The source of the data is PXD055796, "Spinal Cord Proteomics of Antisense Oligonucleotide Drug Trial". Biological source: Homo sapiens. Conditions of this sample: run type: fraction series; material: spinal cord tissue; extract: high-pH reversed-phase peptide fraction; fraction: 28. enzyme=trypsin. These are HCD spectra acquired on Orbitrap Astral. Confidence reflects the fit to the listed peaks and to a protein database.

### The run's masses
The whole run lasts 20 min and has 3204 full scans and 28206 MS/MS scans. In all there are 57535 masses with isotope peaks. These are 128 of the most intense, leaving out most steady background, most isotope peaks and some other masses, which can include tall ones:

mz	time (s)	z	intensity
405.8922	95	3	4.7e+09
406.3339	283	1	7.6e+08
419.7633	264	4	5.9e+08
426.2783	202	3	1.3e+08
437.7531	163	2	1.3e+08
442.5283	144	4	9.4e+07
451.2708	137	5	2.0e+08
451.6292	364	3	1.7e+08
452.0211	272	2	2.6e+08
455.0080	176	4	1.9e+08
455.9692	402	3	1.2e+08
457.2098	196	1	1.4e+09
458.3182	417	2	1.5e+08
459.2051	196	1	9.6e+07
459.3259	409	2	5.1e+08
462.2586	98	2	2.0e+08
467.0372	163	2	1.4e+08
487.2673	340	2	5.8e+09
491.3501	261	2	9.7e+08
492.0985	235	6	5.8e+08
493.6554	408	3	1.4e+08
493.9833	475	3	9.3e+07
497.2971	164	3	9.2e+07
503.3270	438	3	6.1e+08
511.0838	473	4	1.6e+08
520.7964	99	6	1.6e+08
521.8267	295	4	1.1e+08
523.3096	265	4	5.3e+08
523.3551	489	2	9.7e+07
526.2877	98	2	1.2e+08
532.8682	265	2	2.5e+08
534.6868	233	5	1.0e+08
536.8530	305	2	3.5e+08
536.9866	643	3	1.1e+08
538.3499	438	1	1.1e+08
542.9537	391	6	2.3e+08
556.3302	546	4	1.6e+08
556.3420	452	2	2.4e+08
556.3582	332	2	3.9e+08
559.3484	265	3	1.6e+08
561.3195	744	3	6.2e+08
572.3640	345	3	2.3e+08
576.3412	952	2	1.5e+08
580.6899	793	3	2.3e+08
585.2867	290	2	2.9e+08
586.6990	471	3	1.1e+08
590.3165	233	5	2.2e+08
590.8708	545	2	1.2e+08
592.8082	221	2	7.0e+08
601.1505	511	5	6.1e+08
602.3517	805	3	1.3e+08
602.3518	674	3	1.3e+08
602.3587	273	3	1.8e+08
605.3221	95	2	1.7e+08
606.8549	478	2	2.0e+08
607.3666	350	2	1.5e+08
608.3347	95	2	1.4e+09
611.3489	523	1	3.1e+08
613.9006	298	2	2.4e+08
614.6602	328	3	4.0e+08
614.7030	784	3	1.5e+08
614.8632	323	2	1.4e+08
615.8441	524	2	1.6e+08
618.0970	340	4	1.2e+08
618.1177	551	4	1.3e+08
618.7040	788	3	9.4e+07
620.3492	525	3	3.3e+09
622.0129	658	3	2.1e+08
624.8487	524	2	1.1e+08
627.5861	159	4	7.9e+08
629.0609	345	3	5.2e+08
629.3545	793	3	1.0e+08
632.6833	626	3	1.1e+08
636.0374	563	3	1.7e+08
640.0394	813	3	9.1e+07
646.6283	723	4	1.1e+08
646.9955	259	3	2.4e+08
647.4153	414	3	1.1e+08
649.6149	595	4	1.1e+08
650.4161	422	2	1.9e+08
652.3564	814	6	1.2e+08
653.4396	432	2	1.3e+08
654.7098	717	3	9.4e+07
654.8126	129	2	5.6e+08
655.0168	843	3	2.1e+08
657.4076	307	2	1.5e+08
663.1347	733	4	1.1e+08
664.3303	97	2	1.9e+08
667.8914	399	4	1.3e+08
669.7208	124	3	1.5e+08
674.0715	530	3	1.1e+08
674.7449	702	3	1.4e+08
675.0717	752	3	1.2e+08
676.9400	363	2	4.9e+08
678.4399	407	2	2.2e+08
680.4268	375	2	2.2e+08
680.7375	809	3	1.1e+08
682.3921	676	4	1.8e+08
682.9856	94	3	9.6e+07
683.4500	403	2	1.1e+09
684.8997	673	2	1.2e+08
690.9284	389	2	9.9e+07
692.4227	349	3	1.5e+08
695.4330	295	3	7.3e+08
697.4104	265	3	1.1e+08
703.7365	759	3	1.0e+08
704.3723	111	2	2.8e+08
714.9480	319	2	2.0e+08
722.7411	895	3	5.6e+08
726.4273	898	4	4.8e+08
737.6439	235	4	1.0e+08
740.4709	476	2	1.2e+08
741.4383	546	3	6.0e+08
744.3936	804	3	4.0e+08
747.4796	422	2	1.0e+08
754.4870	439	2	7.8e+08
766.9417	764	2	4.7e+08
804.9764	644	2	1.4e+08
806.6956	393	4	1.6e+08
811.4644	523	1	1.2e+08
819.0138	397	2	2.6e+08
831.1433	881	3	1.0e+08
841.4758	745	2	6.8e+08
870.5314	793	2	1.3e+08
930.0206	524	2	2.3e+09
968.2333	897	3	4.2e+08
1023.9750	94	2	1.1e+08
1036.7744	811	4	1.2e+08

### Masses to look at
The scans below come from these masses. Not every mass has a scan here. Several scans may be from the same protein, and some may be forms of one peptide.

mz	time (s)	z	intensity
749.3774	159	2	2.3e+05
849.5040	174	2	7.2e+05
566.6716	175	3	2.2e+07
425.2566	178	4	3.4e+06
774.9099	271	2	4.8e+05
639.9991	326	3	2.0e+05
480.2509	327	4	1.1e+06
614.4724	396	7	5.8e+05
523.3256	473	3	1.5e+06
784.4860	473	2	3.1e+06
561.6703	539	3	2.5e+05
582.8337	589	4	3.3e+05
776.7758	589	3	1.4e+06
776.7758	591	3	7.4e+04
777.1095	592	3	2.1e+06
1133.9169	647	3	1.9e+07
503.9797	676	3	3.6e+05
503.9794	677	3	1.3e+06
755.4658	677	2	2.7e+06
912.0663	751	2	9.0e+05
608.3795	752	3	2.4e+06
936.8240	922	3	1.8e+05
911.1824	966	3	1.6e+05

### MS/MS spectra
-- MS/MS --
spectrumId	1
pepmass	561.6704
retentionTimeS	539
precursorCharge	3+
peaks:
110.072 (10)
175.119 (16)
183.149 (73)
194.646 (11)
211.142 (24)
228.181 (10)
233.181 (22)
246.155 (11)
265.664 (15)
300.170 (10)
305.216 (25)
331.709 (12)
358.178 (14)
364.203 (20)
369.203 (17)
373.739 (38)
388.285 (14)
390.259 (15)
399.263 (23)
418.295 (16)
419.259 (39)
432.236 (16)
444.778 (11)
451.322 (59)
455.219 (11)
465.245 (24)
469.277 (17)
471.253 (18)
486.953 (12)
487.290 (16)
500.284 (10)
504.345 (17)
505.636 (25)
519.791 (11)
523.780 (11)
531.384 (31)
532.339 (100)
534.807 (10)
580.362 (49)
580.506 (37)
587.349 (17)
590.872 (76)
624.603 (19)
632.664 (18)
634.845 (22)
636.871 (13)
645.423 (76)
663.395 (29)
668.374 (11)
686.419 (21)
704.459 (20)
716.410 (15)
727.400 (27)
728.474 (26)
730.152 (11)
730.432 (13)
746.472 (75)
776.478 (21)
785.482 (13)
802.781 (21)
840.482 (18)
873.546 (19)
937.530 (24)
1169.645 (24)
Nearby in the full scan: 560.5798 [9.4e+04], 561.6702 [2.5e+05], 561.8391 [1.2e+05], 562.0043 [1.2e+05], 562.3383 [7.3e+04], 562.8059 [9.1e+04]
First choice: (tmtpro)-NLLTPLM(ox)EK(tmtpro) (secure)
Source protein: Exportin-T (XPOT, O43592)
Fragment assignments: 532.339 (b2), 645.423 (b3), 746.472 (b4), 451.322 (y1), 580.362 (y2), 419.259 (b1), 663.395 (y3-CH4SO), 727.400 (y3), 728.474 (b4-H2O), 305.216 (tag ion), 937.530 (y5), 776.478 (y4-CH4SO), 364.203 (y3²⁺), 840.482 (y4), 504.345 (a2), 469.277 (y5²⁺), 358.178 (internal-PLM(ox)), 519.791 (y6²⁺)

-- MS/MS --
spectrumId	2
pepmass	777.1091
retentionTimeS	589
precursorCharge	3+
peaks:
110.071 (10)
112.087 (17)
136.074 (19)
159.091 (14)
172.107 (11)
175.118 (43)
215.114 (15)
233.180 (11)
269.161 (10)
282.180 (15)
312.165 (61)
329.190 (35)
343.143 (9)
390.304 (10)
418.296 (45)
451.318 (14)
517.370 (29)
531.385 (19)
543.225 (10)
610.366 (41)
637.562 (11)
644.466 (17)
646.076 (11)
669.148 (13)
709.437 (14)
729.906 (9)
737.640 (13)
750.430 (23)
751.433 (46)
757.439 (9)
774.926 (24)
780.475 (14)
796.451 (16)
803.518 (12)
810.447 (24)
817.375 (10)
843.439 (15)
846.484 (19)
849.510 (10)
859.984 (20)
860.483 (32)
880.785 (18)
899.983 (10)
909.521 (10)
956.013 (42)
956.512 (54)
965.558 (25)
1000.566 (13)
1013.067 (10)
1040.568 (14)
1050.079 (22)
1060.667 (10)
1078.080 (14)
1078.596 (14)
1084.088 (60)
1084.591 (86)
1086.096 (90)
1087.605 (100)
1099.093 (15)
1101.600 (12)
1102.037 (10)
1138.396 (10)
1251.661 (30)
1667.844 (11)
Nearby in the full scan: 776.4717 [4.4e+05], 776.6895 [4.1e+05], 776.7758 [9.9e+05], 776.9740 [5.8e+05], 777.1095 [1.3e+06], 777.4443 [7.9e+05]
First choice: (tmtpro)-ILIYNRPNMEAVPLAPGR with an M+1 precursor (secure)
Source protein: Acyl-CoA synthetase short-chain family member 3, mitochondrial (ACSS3, Q9H6R3)
Fragment assignments: 312.165 (y3-NH3), 956.512 (y17²⁺ 13C), 418.296 (b1), 175.118 (y1), 956.013 (y17²⁺), 610.366 (y6), 329.190 (y3), 860.483 (b12²⁺ 13C), 1251.661 (y12), 810.447 (b11²⁺), 774.926 (b10²⁺), 859.984 (b12²⁺), 136.074 (imm Y), 531.385 (b2), 644.466 (b3), 112.087 (imm R-NH3), 215.114 (y2-NH3), 282.180 (internal-PLA), 709.437 (y7), 780.475 (y8), 1040.568 (y10), 1000.566 (b15²⁺), 1667.844 (y15-NH3), 909.521 (y9), 1060.667 (b6-NH3), 390.304 (a1), 899.983 (b13-NH3²⁺), 543.225 (internal-PNMEA), 343.143 (internal-PNM)

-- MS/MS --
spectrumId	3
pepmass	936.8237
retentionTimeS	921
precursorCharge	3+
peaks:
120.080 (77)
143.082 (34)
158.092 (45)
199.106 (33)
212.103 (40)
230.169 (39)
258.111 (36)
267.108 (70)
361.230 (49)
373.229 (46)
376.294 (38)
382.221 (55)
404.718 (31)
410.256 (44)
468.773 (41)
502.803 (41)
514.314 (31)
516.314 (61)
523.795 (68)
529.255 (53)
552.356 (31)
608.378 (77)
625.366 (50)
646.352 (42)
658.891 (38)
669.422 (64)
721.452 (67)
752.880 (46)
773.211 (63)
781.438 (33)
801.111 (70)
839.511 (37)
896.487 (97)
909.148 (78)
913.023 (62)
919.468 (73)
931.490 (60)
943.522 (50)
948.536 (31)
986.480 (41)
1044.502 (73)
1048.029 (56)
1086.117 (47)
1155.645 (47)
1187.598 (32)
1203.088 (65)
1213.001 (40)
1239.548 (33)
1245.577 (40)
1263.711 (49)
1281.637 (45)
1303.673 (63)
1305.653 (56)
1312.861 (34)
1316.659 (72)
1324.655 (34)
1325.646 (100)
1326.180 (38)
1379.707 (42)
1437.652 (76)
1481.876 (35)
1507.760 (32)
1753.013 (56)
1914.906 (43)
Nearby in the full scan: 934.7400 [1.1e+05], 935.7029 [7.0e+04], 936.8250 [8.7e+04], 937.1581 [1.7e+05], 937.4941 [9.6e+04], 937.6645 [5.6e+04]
First choice: (tmtpro)-VFGLNTLMEIVTEAGPGSGEGNRR (uncertain)
Source protein: MAP kinase-activating death domain protein (MADD, Q8WXG6), if the peptide is right
Fragment assignments: 120.080 (imm F), 1044.502 (y20²⁺), 721.452 (b4), 1203.088 (y23²⁺), 529.255 (y11²⁺), 158.092 (y1-NH3), 986.480 (y10)

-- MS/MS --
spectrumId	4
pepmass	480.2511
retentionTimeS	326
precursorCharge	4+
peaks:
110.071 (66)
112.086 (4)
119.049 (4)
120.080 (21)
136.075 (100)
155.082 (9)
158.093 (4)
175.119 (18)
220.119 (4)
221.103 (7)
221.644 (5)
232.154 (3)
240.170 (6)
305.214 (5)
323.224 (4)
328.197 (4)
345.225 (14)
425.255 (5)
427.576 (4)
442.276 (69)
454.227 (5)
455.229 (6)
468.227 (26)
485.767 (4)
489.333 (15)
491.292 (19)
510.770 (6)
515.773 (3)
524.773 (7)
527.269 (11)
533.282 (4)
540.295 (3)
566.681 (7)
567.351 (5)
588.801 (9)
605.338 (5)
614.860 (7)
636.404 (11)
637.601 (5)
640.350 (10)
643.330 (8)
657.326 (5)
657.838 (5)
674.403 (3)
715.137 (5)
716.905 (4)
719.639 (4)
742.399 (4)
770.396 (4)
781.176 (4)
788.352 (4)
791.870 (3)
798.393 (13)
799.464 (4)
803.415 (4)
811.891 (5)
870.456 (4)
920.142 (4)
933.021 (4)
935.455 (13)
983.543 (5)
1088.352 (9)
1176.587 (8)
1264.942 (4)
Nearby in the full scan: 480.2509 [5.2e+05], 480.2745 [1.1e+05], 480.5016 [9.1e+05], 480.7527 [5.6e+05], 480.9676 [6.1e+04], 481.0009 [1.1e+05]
First choice: (tmtpro)-WFC(cam)HIQHYPGIR (secure)
Source protein: Eukaryotic translation elongation factor 1 epsilon-1 (EEF1E1, O43324)
Fragment assignments: 136.075 (imm Y), 442.276 (y4), 110.071 (imm H), 468.227 (b4²⁺), 120.080 (imm F), 491.292 (b1), 175.119 (y1), 345.225 (y3), 935.455 (b4), 798.393 (b3), 588.801 (b6²⁺), 155.082 (internal-PG), 1176.587 (b6), 524.773 (b5²⁺), 221.644 (y4²⁺), 425.255 (y4-NH3), 983.543 (y8), 605.338 (y5), 657.326 (b7²⁺), 305.214 (tag ion), 112.086 (imm R-NH3), 870.456 (y7), 770.396 (a3), 328.197 (y3-NH3), 742.399 (y6), 158.093 (y1-NH3), 515.773 (b5-H2O²⁺)

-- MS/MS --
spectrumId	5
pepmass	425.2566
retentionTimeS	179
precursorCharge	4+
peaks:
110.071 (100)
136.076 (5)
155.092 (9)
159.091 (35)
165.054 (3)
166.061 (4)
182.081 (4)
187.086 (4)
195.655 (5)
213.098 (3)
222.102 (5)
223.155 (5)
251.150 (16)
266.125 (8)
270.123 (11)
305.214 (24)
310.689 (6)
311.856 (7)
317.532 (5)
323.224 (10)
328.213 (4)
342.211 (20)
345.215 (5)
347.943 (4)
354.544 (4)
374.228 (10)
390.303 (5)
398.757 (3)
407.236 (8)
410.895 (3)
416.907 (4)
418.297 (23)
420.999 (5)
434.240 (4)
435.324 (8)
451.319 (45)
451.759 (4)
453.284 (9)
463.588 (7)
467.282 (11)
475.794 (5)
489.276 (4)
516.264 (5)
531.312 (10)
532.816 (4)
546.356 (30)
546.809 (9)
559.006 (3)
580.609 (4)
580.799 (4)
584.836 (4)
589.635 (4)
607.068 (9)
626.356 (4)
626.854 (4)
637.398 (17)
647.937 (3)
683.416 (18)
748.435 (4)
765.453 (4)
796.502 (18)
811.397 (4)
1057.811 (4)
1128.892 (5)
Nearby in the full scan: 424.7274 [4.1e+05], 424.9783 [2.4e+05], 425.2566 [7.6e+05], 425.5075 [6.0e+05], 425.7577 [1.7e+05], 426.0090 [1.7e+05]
First choice: (tmtpro)-LQHLHQWK(tmtpro) (secure)
Source protein: Tryptophan--tRNA ligase, mitochondrial (WARS2, Q9UGM6)
Fragment assignments: 110.071 (imm H), 451.319 (y1), 159.091 (imm W), 546.356 (b2), 305.214 (tag ion), 418.297 (b1), 342.211 (b3²⁺), 683.416 (b3), 796.502 (b4), 637.398 (y2), 251.150 (internal-HL), 467.282 (b5²⁺), 531.312 (b6²⁺), 266.125 (internal-QH), 311.856 (b5³⁺), 310.689 (y2-NH3²⁺), 420.999 (p-NH3⁴⁺), 390.303 (a1), 516.264 (internal-QHLH), 223.155 (internal-HL-CO), 765.453 (y3), 354.544 (b6³⁺), 451.759 (y4²⁺), 748.435 (y3-NH3), 398.757 (b4²⁺)

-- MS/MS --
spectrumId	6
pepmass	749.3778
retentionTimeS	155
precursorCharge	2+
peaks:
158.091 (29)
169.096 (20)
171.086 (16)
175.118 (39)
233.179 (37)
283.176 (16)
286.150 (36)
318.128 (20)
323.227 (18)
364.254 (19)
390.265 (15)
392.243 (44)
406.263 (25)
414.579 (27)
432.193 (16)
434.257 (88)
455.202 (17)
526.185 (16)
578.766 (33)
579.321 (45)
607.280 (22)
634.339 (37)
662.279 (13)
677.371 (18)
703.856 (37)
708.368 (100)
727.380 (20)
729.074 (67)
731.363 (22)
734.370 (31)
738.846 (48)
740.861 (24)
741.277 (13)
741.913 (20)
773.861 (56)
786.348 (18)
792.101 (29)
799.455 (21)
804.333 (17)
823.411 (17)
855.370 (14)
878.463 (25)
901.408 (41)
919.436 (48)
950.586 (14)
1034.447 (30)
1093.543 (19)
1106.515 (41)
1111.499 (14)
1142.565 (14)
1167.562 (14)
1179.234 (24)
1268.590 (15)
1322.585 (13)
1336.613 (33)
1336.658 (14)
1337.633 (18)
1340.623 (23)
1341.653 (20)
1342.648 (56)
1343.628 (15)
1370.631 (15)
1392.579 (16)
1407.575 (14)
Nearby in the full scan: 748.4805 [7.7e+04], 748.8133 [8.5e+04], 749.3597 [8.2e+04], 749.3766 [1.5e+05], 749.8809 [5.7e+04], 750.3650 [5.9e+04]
First choice: (tmtpro)-SPADDELYQR (secure)
Source protein: NADH dehydrogenase [ubiquinone] 1 alpha subcomplex assembly factor 3 (NDUFAF3, Q9BU61)
Fragment assignments: 708.368 (y5), 919.436 (b6), 579.321 (y4), 392.243 (b1), 1106.515 (y9), 901.408 (b6-H2O), 175.118 (y1), 286.150 (y2-NH3), 158.091 (y1-NH3), 740.861 (p-NH3²⁺), 364.254 (a1), 823.411 (y6)

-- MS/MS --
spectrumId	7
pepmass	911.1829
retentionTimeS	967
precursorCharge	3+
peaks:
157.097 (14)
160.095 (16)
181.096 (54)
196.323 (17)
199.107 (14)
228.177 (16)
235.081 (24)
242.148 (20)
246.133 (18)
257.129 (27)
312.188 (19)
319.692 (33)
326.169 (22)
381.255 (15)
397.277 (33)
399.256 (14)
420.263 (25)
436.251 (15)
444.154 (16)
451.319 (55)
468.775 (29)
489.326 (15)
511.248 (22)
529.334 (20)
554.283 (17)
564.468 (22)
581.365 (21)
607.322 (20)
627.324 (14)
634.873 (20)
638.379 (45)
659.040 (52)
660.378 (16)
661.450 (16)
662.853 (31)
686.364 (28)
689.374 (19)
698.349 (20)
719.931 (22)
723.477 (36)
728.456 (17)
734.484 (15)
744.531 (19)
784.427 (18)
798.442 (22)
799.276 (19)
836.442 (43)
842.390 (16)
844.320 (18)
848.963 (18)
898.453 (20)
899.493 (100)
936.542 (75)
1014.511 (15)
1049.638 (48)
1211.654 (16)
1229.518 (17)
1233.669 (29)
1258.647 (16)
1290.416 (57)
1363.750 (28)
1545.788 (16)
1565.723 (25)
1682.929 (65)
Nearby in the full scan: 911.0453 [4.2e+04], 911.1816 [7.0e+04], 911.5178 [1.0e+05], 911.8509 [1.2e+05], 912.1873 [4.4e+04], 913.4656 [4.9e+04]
First choice: (tmtpro)-LYGIQGIPTLIMLDPQGEVITR (probable)
Source protein: Nucleoredoxin (NXN, Q6DKJ4)
Fragment assignments: 899.493 (y8), 936.542 (b6), 1682.929 (y15), 1049.638 (b7), 638.379 (b3), 686.364 (y12²⁺), 326.169 (internal-LDP), 511.248 (internal-PQGEV), 581.365 (b2), 312.188 (internal-IPT), 784.427 (y7-H2O), 1258.647 (y11), 1014.511 (y9)

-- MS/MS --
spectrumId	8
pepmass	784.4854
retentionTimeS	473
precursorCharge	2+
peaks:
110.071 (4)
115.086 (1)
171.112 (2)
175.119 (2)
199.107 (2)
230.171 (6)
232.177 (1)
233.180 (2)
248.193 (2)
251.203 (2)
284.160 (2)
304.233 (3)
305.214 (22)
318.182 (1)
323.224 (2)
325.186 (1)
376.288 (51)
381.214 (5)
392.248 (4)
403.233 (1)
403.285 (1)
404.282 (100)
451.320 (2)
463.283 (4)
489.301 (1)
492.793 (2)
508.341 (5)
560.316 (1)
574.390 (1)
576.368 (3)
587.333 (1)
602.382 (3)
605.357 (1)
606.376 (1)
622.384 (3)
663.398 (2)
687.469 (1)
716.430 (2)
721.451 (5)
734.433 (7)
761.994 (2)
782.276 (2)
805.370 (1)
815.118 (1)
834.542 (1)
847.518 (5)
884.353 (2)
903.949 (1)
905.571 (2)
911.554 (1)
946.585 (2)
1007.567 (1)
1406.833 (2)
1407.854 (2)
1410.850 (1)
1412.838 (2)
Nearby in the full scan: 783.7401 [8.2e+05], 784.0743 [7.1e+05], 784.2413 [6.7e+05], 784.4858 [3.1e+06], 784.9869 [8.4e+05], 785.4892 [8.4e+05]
First choice: (tmtpro)-SALSAIVNGK(tmtpro) (secure)
Source protein: Acyl-CoA synthetase short-chain family member 3, mitochondrial (ACSS3, Q9H6R3)
Fragment assignments: 305.214 (tag ion), 734.433 (b5), 847.518 (b6), 721.451 (y4), 508.341 (y2), 463.283 (b2), 392.248 (b1), 576.368 (b3), 622.384 (y3), 905.571 (y6), 946.585 (b7), 663.398 (b4), 451.320 (y1), 716.430 (b5-H2O), 834.542 (y5), 605.357 (y3-NH3)

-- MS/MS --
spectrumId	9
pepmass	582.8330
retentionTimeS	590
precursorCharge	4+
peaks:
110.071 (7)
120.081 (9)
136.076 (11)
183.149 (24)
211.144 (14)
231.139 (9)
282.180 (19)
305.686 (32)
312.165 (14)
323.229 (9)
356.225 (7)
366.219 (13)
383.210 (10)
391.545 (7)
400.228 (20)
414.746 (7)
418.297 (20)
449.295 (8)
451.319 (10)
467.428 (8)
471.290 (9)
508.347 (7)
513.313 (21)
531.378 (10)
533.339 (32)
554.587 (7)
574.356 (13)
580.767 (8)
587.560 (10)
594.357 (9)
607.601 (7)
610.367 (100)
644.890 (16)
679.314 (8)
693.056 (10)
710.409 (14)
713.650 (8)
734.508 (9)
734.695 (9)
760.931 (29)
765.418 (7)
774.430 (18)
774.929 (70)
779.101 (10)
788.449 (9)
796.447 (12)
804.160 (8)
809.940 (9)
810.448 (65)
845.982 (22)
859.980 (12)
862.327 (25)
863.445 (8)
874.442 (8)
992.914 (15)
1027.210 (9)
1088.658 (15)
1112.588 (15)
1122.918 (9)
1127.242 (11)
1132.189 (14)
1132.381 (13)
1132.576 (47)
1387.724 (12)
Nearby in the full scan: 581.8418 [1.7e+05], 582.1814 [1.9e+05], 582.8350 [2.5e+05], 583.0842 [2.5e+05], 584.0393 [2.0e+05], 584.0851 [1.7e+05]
First choice: (tmtpro)-ILIYNRPNMEAVPLAPGR (secure)
Source protein: Acyl-CoA synthetase short-chain family member 3, mitochondrial (ACSS3, Q9H6R3)
Fragment assignments: 610.367 (y6), 774.929 (b10²⁺), 810.448 (b11²⁺), 305.686 (y6²⁺), 513.313 (y5), 418.297 (b1), 400.228 (y4), 282.180 (internal-PLA), 644.890 (b8²⁺), 710.409 (b9²⁺), 312.165 (y3-NH3), 859.980 (b12²⁺), 136.076 (imm Y), 531.378 (b2)

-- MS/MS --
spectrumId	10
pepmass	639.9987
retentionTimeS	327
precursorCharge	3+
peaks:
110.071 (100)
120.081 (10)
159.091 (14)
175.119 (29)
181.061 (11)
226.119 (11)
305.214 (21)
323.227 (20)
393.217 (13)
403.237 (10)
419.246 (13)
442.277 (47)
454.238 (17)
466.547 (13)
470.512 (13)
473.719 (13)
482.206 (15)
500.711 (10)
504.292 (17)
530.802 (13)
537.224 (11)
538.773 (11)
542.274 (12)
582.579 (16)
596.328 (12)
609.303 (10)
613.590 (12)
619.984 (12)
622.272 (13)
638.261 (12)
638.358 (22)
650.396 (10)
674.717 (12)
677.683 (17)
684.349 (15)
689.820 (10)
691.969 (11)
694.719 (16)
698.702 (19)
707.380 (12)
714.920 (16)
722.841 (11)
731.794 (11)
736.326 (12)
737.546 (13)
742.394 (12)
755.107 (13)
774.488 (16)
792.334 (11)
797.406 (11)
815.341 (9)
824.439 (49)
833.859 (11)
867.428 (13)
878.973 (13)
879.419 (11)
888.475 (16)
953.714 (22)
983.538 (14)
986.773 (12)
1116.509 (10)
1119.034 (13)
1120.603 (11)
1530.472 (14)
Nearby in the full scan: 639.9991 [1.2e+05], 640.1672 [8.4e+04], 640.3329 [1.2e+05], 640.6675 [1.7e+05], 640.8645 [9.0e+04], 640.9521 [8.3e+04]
Same neutral mass as scan 4, in a different charge state and at about the same time. The peaks in common include that scan's y1, y4, y6 and y8.
First choice: (tmtpro)-WFC(cam)HIQHYPGIR (secure)
Source protein: Eukaryotic translation elongation factor 1 epsilon-1 (EEF1E1, O43324)
Fragment assignments: 110.071 (imm H), 442.277 (y4), 175.119 (y1), 638.358 (b2), 305.214 (tag ion), 159.091 (imm W), 983.538 (y8), 742.394 (y6), 542.274 (internal-IQHY), 1120.603 (y9), 120.081 (imm F)

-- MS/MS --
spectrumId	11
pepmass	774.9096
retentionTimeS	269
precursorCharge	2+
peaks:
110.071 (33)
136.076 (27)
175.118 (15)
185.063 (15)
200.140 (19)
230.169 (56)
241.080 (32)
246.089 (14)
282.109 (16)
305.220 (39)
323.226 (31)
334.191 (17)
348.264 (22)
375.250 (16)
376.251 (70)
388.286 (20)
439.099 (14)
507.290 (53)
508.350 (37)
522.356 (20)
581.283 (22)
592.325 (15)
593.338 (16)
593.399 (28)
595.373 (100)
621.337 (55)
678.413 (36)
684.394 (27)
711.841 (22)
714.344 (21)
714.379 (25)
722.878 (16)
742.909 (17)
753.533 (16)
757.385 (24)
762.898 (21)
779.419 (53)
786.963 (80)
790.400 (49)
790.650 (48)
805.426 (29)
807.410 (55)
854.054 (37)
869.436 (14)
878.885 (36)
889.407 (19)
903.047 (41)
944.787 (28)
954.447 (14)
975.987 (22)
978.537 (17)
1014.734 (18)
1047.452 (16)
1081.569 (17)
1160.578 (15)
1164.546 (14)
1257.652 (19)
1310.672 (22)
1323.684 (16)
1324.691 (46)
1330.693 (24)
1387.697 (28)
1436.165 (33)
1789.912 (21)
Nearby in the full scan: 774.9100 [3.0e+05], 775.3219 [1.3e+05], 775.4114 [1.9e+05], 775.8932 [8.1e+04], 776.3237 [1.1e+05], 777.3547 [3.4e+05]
First choice: (tmtpro)-AMNWM(ox)SGK(tmtpro) (secure)
Source protein: ATP-dependent 6-phosphofructokinase, muscle type (PFKM, P08237)
Fragment assignments: 595.373 (y3), 376.251 (b1), 621.337 (b3), 807.410 (b4), 779.419 (a4), 507.290 (b2), 678.413 (y4-CH4SO), 742.909 (p-CH4SO²⁺), 978.537 (y6-CH4SO), 593.338 (a3), 954.447 (b5)

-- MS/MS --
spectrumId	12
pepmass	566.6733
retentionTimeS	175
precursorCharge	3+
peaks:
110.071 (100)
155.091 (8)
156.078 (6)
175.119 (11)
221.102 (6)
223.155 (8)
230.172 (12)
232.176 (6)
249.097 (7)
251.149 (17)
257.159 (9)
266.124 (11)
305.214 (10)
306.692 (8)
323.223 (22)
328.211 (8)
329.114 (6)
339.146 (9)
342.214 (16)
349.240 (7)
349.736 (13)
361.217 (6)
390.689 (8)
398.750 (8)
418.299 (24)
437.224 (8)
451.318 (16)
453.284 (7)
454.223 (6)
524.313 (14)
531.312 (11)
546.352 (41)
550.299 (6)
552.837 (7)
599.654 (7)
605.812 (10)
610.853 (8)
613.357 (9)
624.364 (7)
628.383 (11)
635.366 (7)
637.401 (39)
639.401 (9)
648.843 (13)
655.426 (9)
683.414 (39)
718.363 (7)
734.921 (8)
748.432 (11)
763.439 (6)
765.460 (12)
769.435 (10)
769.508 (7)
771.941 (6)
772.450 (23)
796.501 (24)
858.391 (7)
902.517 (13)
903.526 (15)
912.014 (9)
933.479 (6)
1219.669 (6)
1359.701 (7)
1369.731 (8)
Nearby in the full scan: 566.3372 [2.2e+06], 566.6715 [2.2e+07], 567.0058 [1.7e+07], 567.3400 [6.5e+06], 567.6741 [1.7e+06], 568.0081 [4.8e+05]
Same neutral mass as scan 5, at another charge and at about the same time. Recurring here: scan 5's b3, b3²⁺, b4, b4²⁺, b6²⁺, y1, y2 and y3.
First choice: (tmtpro)-LQHLHQWK(tmtpro) (secure)
Source protein: Tryptophan--tRNA ligase, mitochondrial (WARS2, Q9UGM6)
Fragment assignments: 110.071 (imm H), 546.352 (b2), 683.414 (b3), 637.401 (y2), 418.299 (b1), 796.501 (b4), 251.149 (internal-HL), 342.214 (b3²⁺), 451.318 (y1), 903.526 (y4 13C), 902.517 (y4), 765.460 (y3), 266.124 (internal-QH), 748.432 (y3-NH3), 531.312 (b6²⁺), 305.214 (tag ion), 655.426 (a3), 398.750 (b4²⁺), 223.155 (internal-HL-CO), 624.364 (b7²⁺)

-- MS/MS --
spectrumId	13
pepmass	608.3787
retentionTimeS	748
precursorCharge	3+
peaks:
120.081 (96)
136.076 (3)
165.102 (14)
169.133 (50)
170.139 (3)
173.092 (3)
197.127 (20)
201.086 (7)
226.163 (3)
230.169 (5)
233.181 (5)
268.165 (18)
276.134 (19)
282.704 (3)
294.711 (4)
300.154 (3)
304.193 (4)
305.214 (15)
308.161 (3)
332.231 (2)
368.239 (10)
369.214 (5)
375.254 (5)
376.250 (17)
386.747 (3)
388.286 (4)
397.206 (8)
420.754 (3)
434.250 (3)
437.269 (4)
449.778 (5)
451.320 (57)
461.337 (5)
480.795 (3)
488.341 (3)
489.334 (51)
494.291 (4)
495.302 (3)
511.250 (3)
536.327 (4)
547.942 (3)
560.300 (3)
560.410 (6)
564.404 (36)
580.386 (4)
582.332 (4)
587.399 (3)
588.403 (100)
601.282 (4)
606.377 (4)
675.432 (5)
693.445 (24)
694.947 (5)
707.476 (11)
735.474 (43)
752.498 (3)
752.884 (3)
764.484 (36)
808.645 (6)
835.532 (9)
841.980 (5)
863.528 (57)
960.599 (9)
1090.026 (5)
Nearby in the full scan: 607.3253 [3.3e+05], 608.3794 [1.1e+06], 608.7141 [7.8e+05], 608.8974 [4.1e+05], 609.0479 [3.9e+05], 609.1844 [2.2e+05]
First choice: (tmtpro)-ALVFQPVAELK(tmtpro) (secure)
Source protein: ATP-dependent 6-phosphofructokinase, muscle type (PFKM, P08237)
Fragment assignments: 588.403 (b3), 120.081 (imm F), 451.320 (y1), 863.528 (b5), 489.334 (b2), 169.133 (internal-PV-CO), 735.474 (b4), 564.404 (y2), 764.484 (y4), 693.445 (y3), 197.127 (internal-PV), 276.134 (internal-FQ), 268.165 (internal-PVA), 376.250 (b1), 305.214 (tag ion), 707.476 (a4), 835.532 (a5), 397.206 (internal-PVAE), 201.086 (internal-AE), 560.410 (a3), 675.432 (y3-H2O), 461.337 (a2), 536.327 (y7-NH3²⁺), 300.154 (internal-VAE), 282.704 (y2²⁺), 226.163 (y1²⁺), 173.092 (internal-AE-CO), 170.139 (internal-PV-CO 13C)

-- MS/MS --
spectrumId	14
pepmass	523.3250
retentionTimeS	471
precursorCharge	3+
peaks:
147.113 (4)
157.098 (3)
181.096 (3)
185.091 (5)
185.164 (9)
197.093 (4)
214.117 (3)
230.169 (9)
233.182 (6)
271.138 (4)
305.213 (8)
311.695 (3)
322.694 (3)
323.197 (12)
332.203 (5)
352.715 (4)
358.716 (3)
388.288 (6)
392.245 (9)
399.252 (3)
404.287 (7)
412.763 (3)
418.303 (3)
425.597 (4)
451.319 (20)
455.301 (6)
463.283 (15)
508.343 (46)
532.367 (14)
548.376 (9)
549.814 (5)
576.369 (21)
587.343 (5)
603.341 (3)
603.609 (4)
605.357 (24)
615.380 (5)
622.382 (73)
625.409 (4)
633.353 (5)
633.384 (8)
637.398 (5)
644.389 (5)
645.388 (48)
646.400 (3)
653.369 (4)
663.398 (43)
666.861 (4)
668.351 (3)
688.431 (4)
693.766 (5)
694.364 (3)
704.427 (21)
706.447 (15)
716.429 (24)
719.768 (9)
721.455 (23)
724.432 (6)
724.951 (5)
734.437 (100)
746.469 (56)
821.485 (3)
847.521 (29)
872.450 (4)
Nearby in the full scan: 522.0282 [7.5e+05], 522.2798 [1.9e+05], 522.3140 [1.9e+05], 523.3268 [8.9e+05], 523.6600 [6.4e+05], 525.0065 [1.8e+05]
Same neutral mass as scan 8, at another charge and at about the same time. Recurring here: scan 8's b3, b4, b5, b6, y1, y2, y3 and y4.
First choice: (tmtpro)-SALSAIVNGK(tmtpro) (secure)
Source protein: Acyl-CoA synthetase short-chain family member 3, mitochondrial (ACSS3, Q9H6R3)
Fragment assignments: 734.437 (b5), 622.382 (y3), 645.388 (b4-H2O), 508.343 (y2), 663.398 (b4), 847.521 (b6), 716.429 (b5-H2O), 605.357 (y3-NH3), 721.455 (y4), 704.427 (y4-NH3), 576.369 (b3), 451.319 (y1), 463.283 (b2), 548.376 (a3), 392.245 (b1), 305.213 (tag ion), 271.138 (internal-VNG), 352.715 (y4-NH3²⁺), 311.695 (y3²⁺), 214.117 (internal-VN)

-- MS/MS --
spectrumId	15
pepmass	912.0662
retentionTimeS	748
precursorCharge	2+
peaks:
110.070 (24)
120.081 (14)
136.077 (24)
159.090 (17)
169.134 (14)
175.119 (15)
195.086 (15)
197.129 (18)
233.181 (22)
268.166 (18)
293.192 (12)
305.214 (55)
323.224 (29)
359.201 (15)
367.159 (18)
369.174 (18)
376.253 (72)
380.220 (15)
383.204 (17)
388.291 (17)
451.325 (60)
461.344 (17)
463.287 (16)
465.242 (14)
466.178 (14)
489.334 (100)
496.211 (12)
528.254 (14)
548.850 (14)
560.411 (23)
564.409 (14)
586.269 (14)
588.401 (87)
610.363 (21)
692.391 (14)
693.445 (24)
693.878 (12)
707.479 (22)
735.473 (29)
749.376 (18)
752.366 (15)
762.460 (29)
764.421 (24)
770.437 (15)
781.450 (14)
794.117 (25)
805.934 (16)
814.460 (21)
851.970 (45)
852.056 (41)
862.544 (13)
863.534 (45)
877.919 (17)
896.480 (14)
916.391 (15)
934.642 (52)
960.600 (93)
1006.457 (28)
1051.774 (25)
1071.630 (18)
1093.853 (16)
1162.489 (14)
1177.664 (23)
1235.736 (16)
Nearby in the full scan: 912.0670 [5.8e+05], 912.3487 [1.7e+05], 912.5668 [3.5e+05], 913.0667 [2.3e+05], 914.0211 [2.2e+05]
Same neutral mass as scan 13, in a different charge state and at about the same time. Shared peaks include that scan's b1, b2, b3, b4, b5, y1, y2 and y3.
First choice: (tmtpro)-ALVFQPVAELK(tmtpro) (secure)
Source protein: ATP-dependent 6-phosphofructokinase, muscle type (PFKM, P08237)
Fragment assignments: 489.334 (b2), 960.600 (b6), 588.401 (b3), 376.253 (b1), 451.325 (y1), 305.214 (tag ion), 863.534 (b5), 735.473 (b4), 693.445 (y3), 560.411 (a3), 707.479 (a4), 1071.630 (y7-NH3), 268.166 (internal-PVA), 461.344 (a2), 1235.736 (y8), 120.081 (imm F), 564.409 (y2)

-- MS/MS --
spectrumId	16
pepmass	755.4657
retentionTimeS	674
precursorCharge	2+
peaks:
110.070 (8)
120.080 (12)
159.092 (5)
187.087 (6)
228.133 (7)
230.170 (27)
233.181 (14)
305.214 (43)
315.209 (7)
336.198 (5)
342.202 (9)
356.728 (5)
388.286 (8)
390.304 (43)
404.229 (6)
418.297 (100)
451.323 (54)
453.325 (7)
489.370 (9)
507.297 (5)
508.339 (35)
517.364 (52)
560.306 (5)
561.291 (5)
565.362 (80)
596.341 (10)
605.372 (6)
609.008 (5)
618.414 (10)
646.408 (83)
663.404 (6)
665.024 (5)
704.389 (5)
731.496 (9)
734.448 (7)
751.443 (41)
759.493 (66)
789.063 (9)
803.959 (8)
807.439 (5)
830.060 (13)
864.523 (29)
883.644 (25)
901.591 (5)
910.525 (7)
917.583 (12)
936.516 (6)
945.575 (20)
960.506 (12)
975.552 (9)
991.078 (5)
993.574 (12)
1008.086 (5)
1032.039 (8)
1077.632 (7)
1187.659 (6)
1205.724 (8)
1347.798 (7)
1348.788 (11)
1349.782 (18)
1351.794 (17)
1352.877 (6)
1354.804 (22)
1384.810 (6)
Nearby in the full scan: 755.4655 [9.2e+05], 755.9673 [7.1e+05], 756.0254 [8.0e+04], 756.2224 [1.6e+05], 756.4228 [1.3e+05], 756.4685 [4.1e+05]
First choice: (tmtpro)-LVELWGGK(tmtpro) (secure)
Source protein: Exportin-T (XPOT, O43592)
Fragment assignments: 418.297 (b1), 646.408 (b3), 565.362 (y3), 759.493 (b4), 451.323 (y1), 517.364 (b2), 390.304 (a1), 305.214 (tag ion), 751.443 (y4), 508.339 (y2), 864.523 (y5), 945.575 (b5), 993.574 (y6), 618.414 (a3), 342.202 (internal-VEL), 731.496 (a4), 489.370 (a2), 975.552 (y6-H2O), 159.092 (imm W)

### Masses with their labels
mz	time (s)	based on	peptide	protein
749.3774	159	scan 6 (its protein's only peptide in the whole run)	(tmtpro)-SPADDELYQR	NDUFAF3 (rests on one peptide)
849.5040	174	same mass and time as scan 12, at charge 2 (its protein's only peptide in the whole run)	(tmtpro)-LQHLHQWK(tmtpro)	WARS2 (rests on one peptide)
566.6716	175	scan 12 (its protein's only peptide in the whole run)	(tmtpro)-LQHLHQWK(tmtpro)	WARS2 (rests on one peptide)
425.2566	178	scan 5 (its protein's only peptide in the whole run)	(tmtpro)-LQHLHQWK(tmtpro)	WARS2 (rests on one peptide)
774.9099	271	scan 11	(tmtpro)-AMNWM(ox)SGK(tmtpro)	PFKM
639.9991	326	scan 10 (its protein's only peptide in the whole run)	(tmtpro)-WFC(cam)HIQHYPGIR	EEF1E1 (rests on one peptide)
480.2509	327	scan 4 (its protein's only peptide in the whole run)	(tmtpro)-WFC(cam)HIQHYPGIR	EEF1E1 (rests on one peptide)
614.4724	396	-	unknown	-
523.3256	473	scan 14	(tmtpro)-SALSAIVNGK(tmtpro)	ACSS3
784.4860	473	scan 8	(tmtpro)-SALSAIVNGK(tmtpro)	ACSS3
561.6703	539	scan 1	(tmtpro)-NLLTPLM(ox)EK(tmtpro)	XPOT
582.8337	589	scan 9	(tmtpro)-ILIYNRPNMEAVPLAPGR	ACSS3
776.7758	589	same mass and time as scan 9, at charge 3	(tmtpro)-ILIYNRPNMEAVPLAPGR	ACSS3
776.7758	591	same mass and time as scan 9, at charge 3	(tmtpro)-ILIYNRPNMEAVPLAPGR	ACSS3
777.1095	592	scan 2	(tmtpro)-ILIYNRPNMEAVPLAPGR with an M+1 precursor	ACSS3
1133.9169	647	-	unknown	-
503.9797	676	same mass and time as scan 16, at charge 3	(tmtpro)-LVELWGGK(tmtpro)	XPOT
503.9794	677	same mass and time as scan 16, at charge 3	(tmtpro)-LVELWGGK(tmtpro)	XPOT
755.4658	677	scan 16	(tmtpro)-LVELWGGK(tmtpro)	XPOT
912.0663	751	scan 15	(tmtpro)-ALVFQPVAELK(tmtpro)	PFKM
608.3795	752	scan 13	(tmtpro)-ALVFQPVAELK(tmtpro)	PFKM
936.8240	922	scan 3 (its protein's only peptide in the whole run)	(tmtpro)-VFGLNTLMEIVTEAGPGSGEGNRR (uncertain)	MADD, if the peptide is right (rests on one peptide)
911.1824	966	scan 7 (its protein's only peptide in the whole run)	(tmtpro)-LYGIQGIPTLIMLDPQGEVITR	NXN (rests on one peptide)

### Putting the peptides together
- Scans 1 and 16: 2 peptides of Exportin-T (XPOT, O43592). These scans cover residues 619-627 and 852-859 of its 962 residues.
- Scans 2, 8, 9 and 14: 2 peptides of Acyl-CoA synthetase short-chain family member 3, mitochondrial (ACSS3, Q9H6R3). These scans cover residues 252-269 and 653-662 of its 686 residues.
- Scans 11, 13 and 15: 2 peptides of ATP-dependent 6-phosphofructokinase, muscle type (PFKM, P08237). These scans cover residues 683-690 and 717-727 of its 780 residues.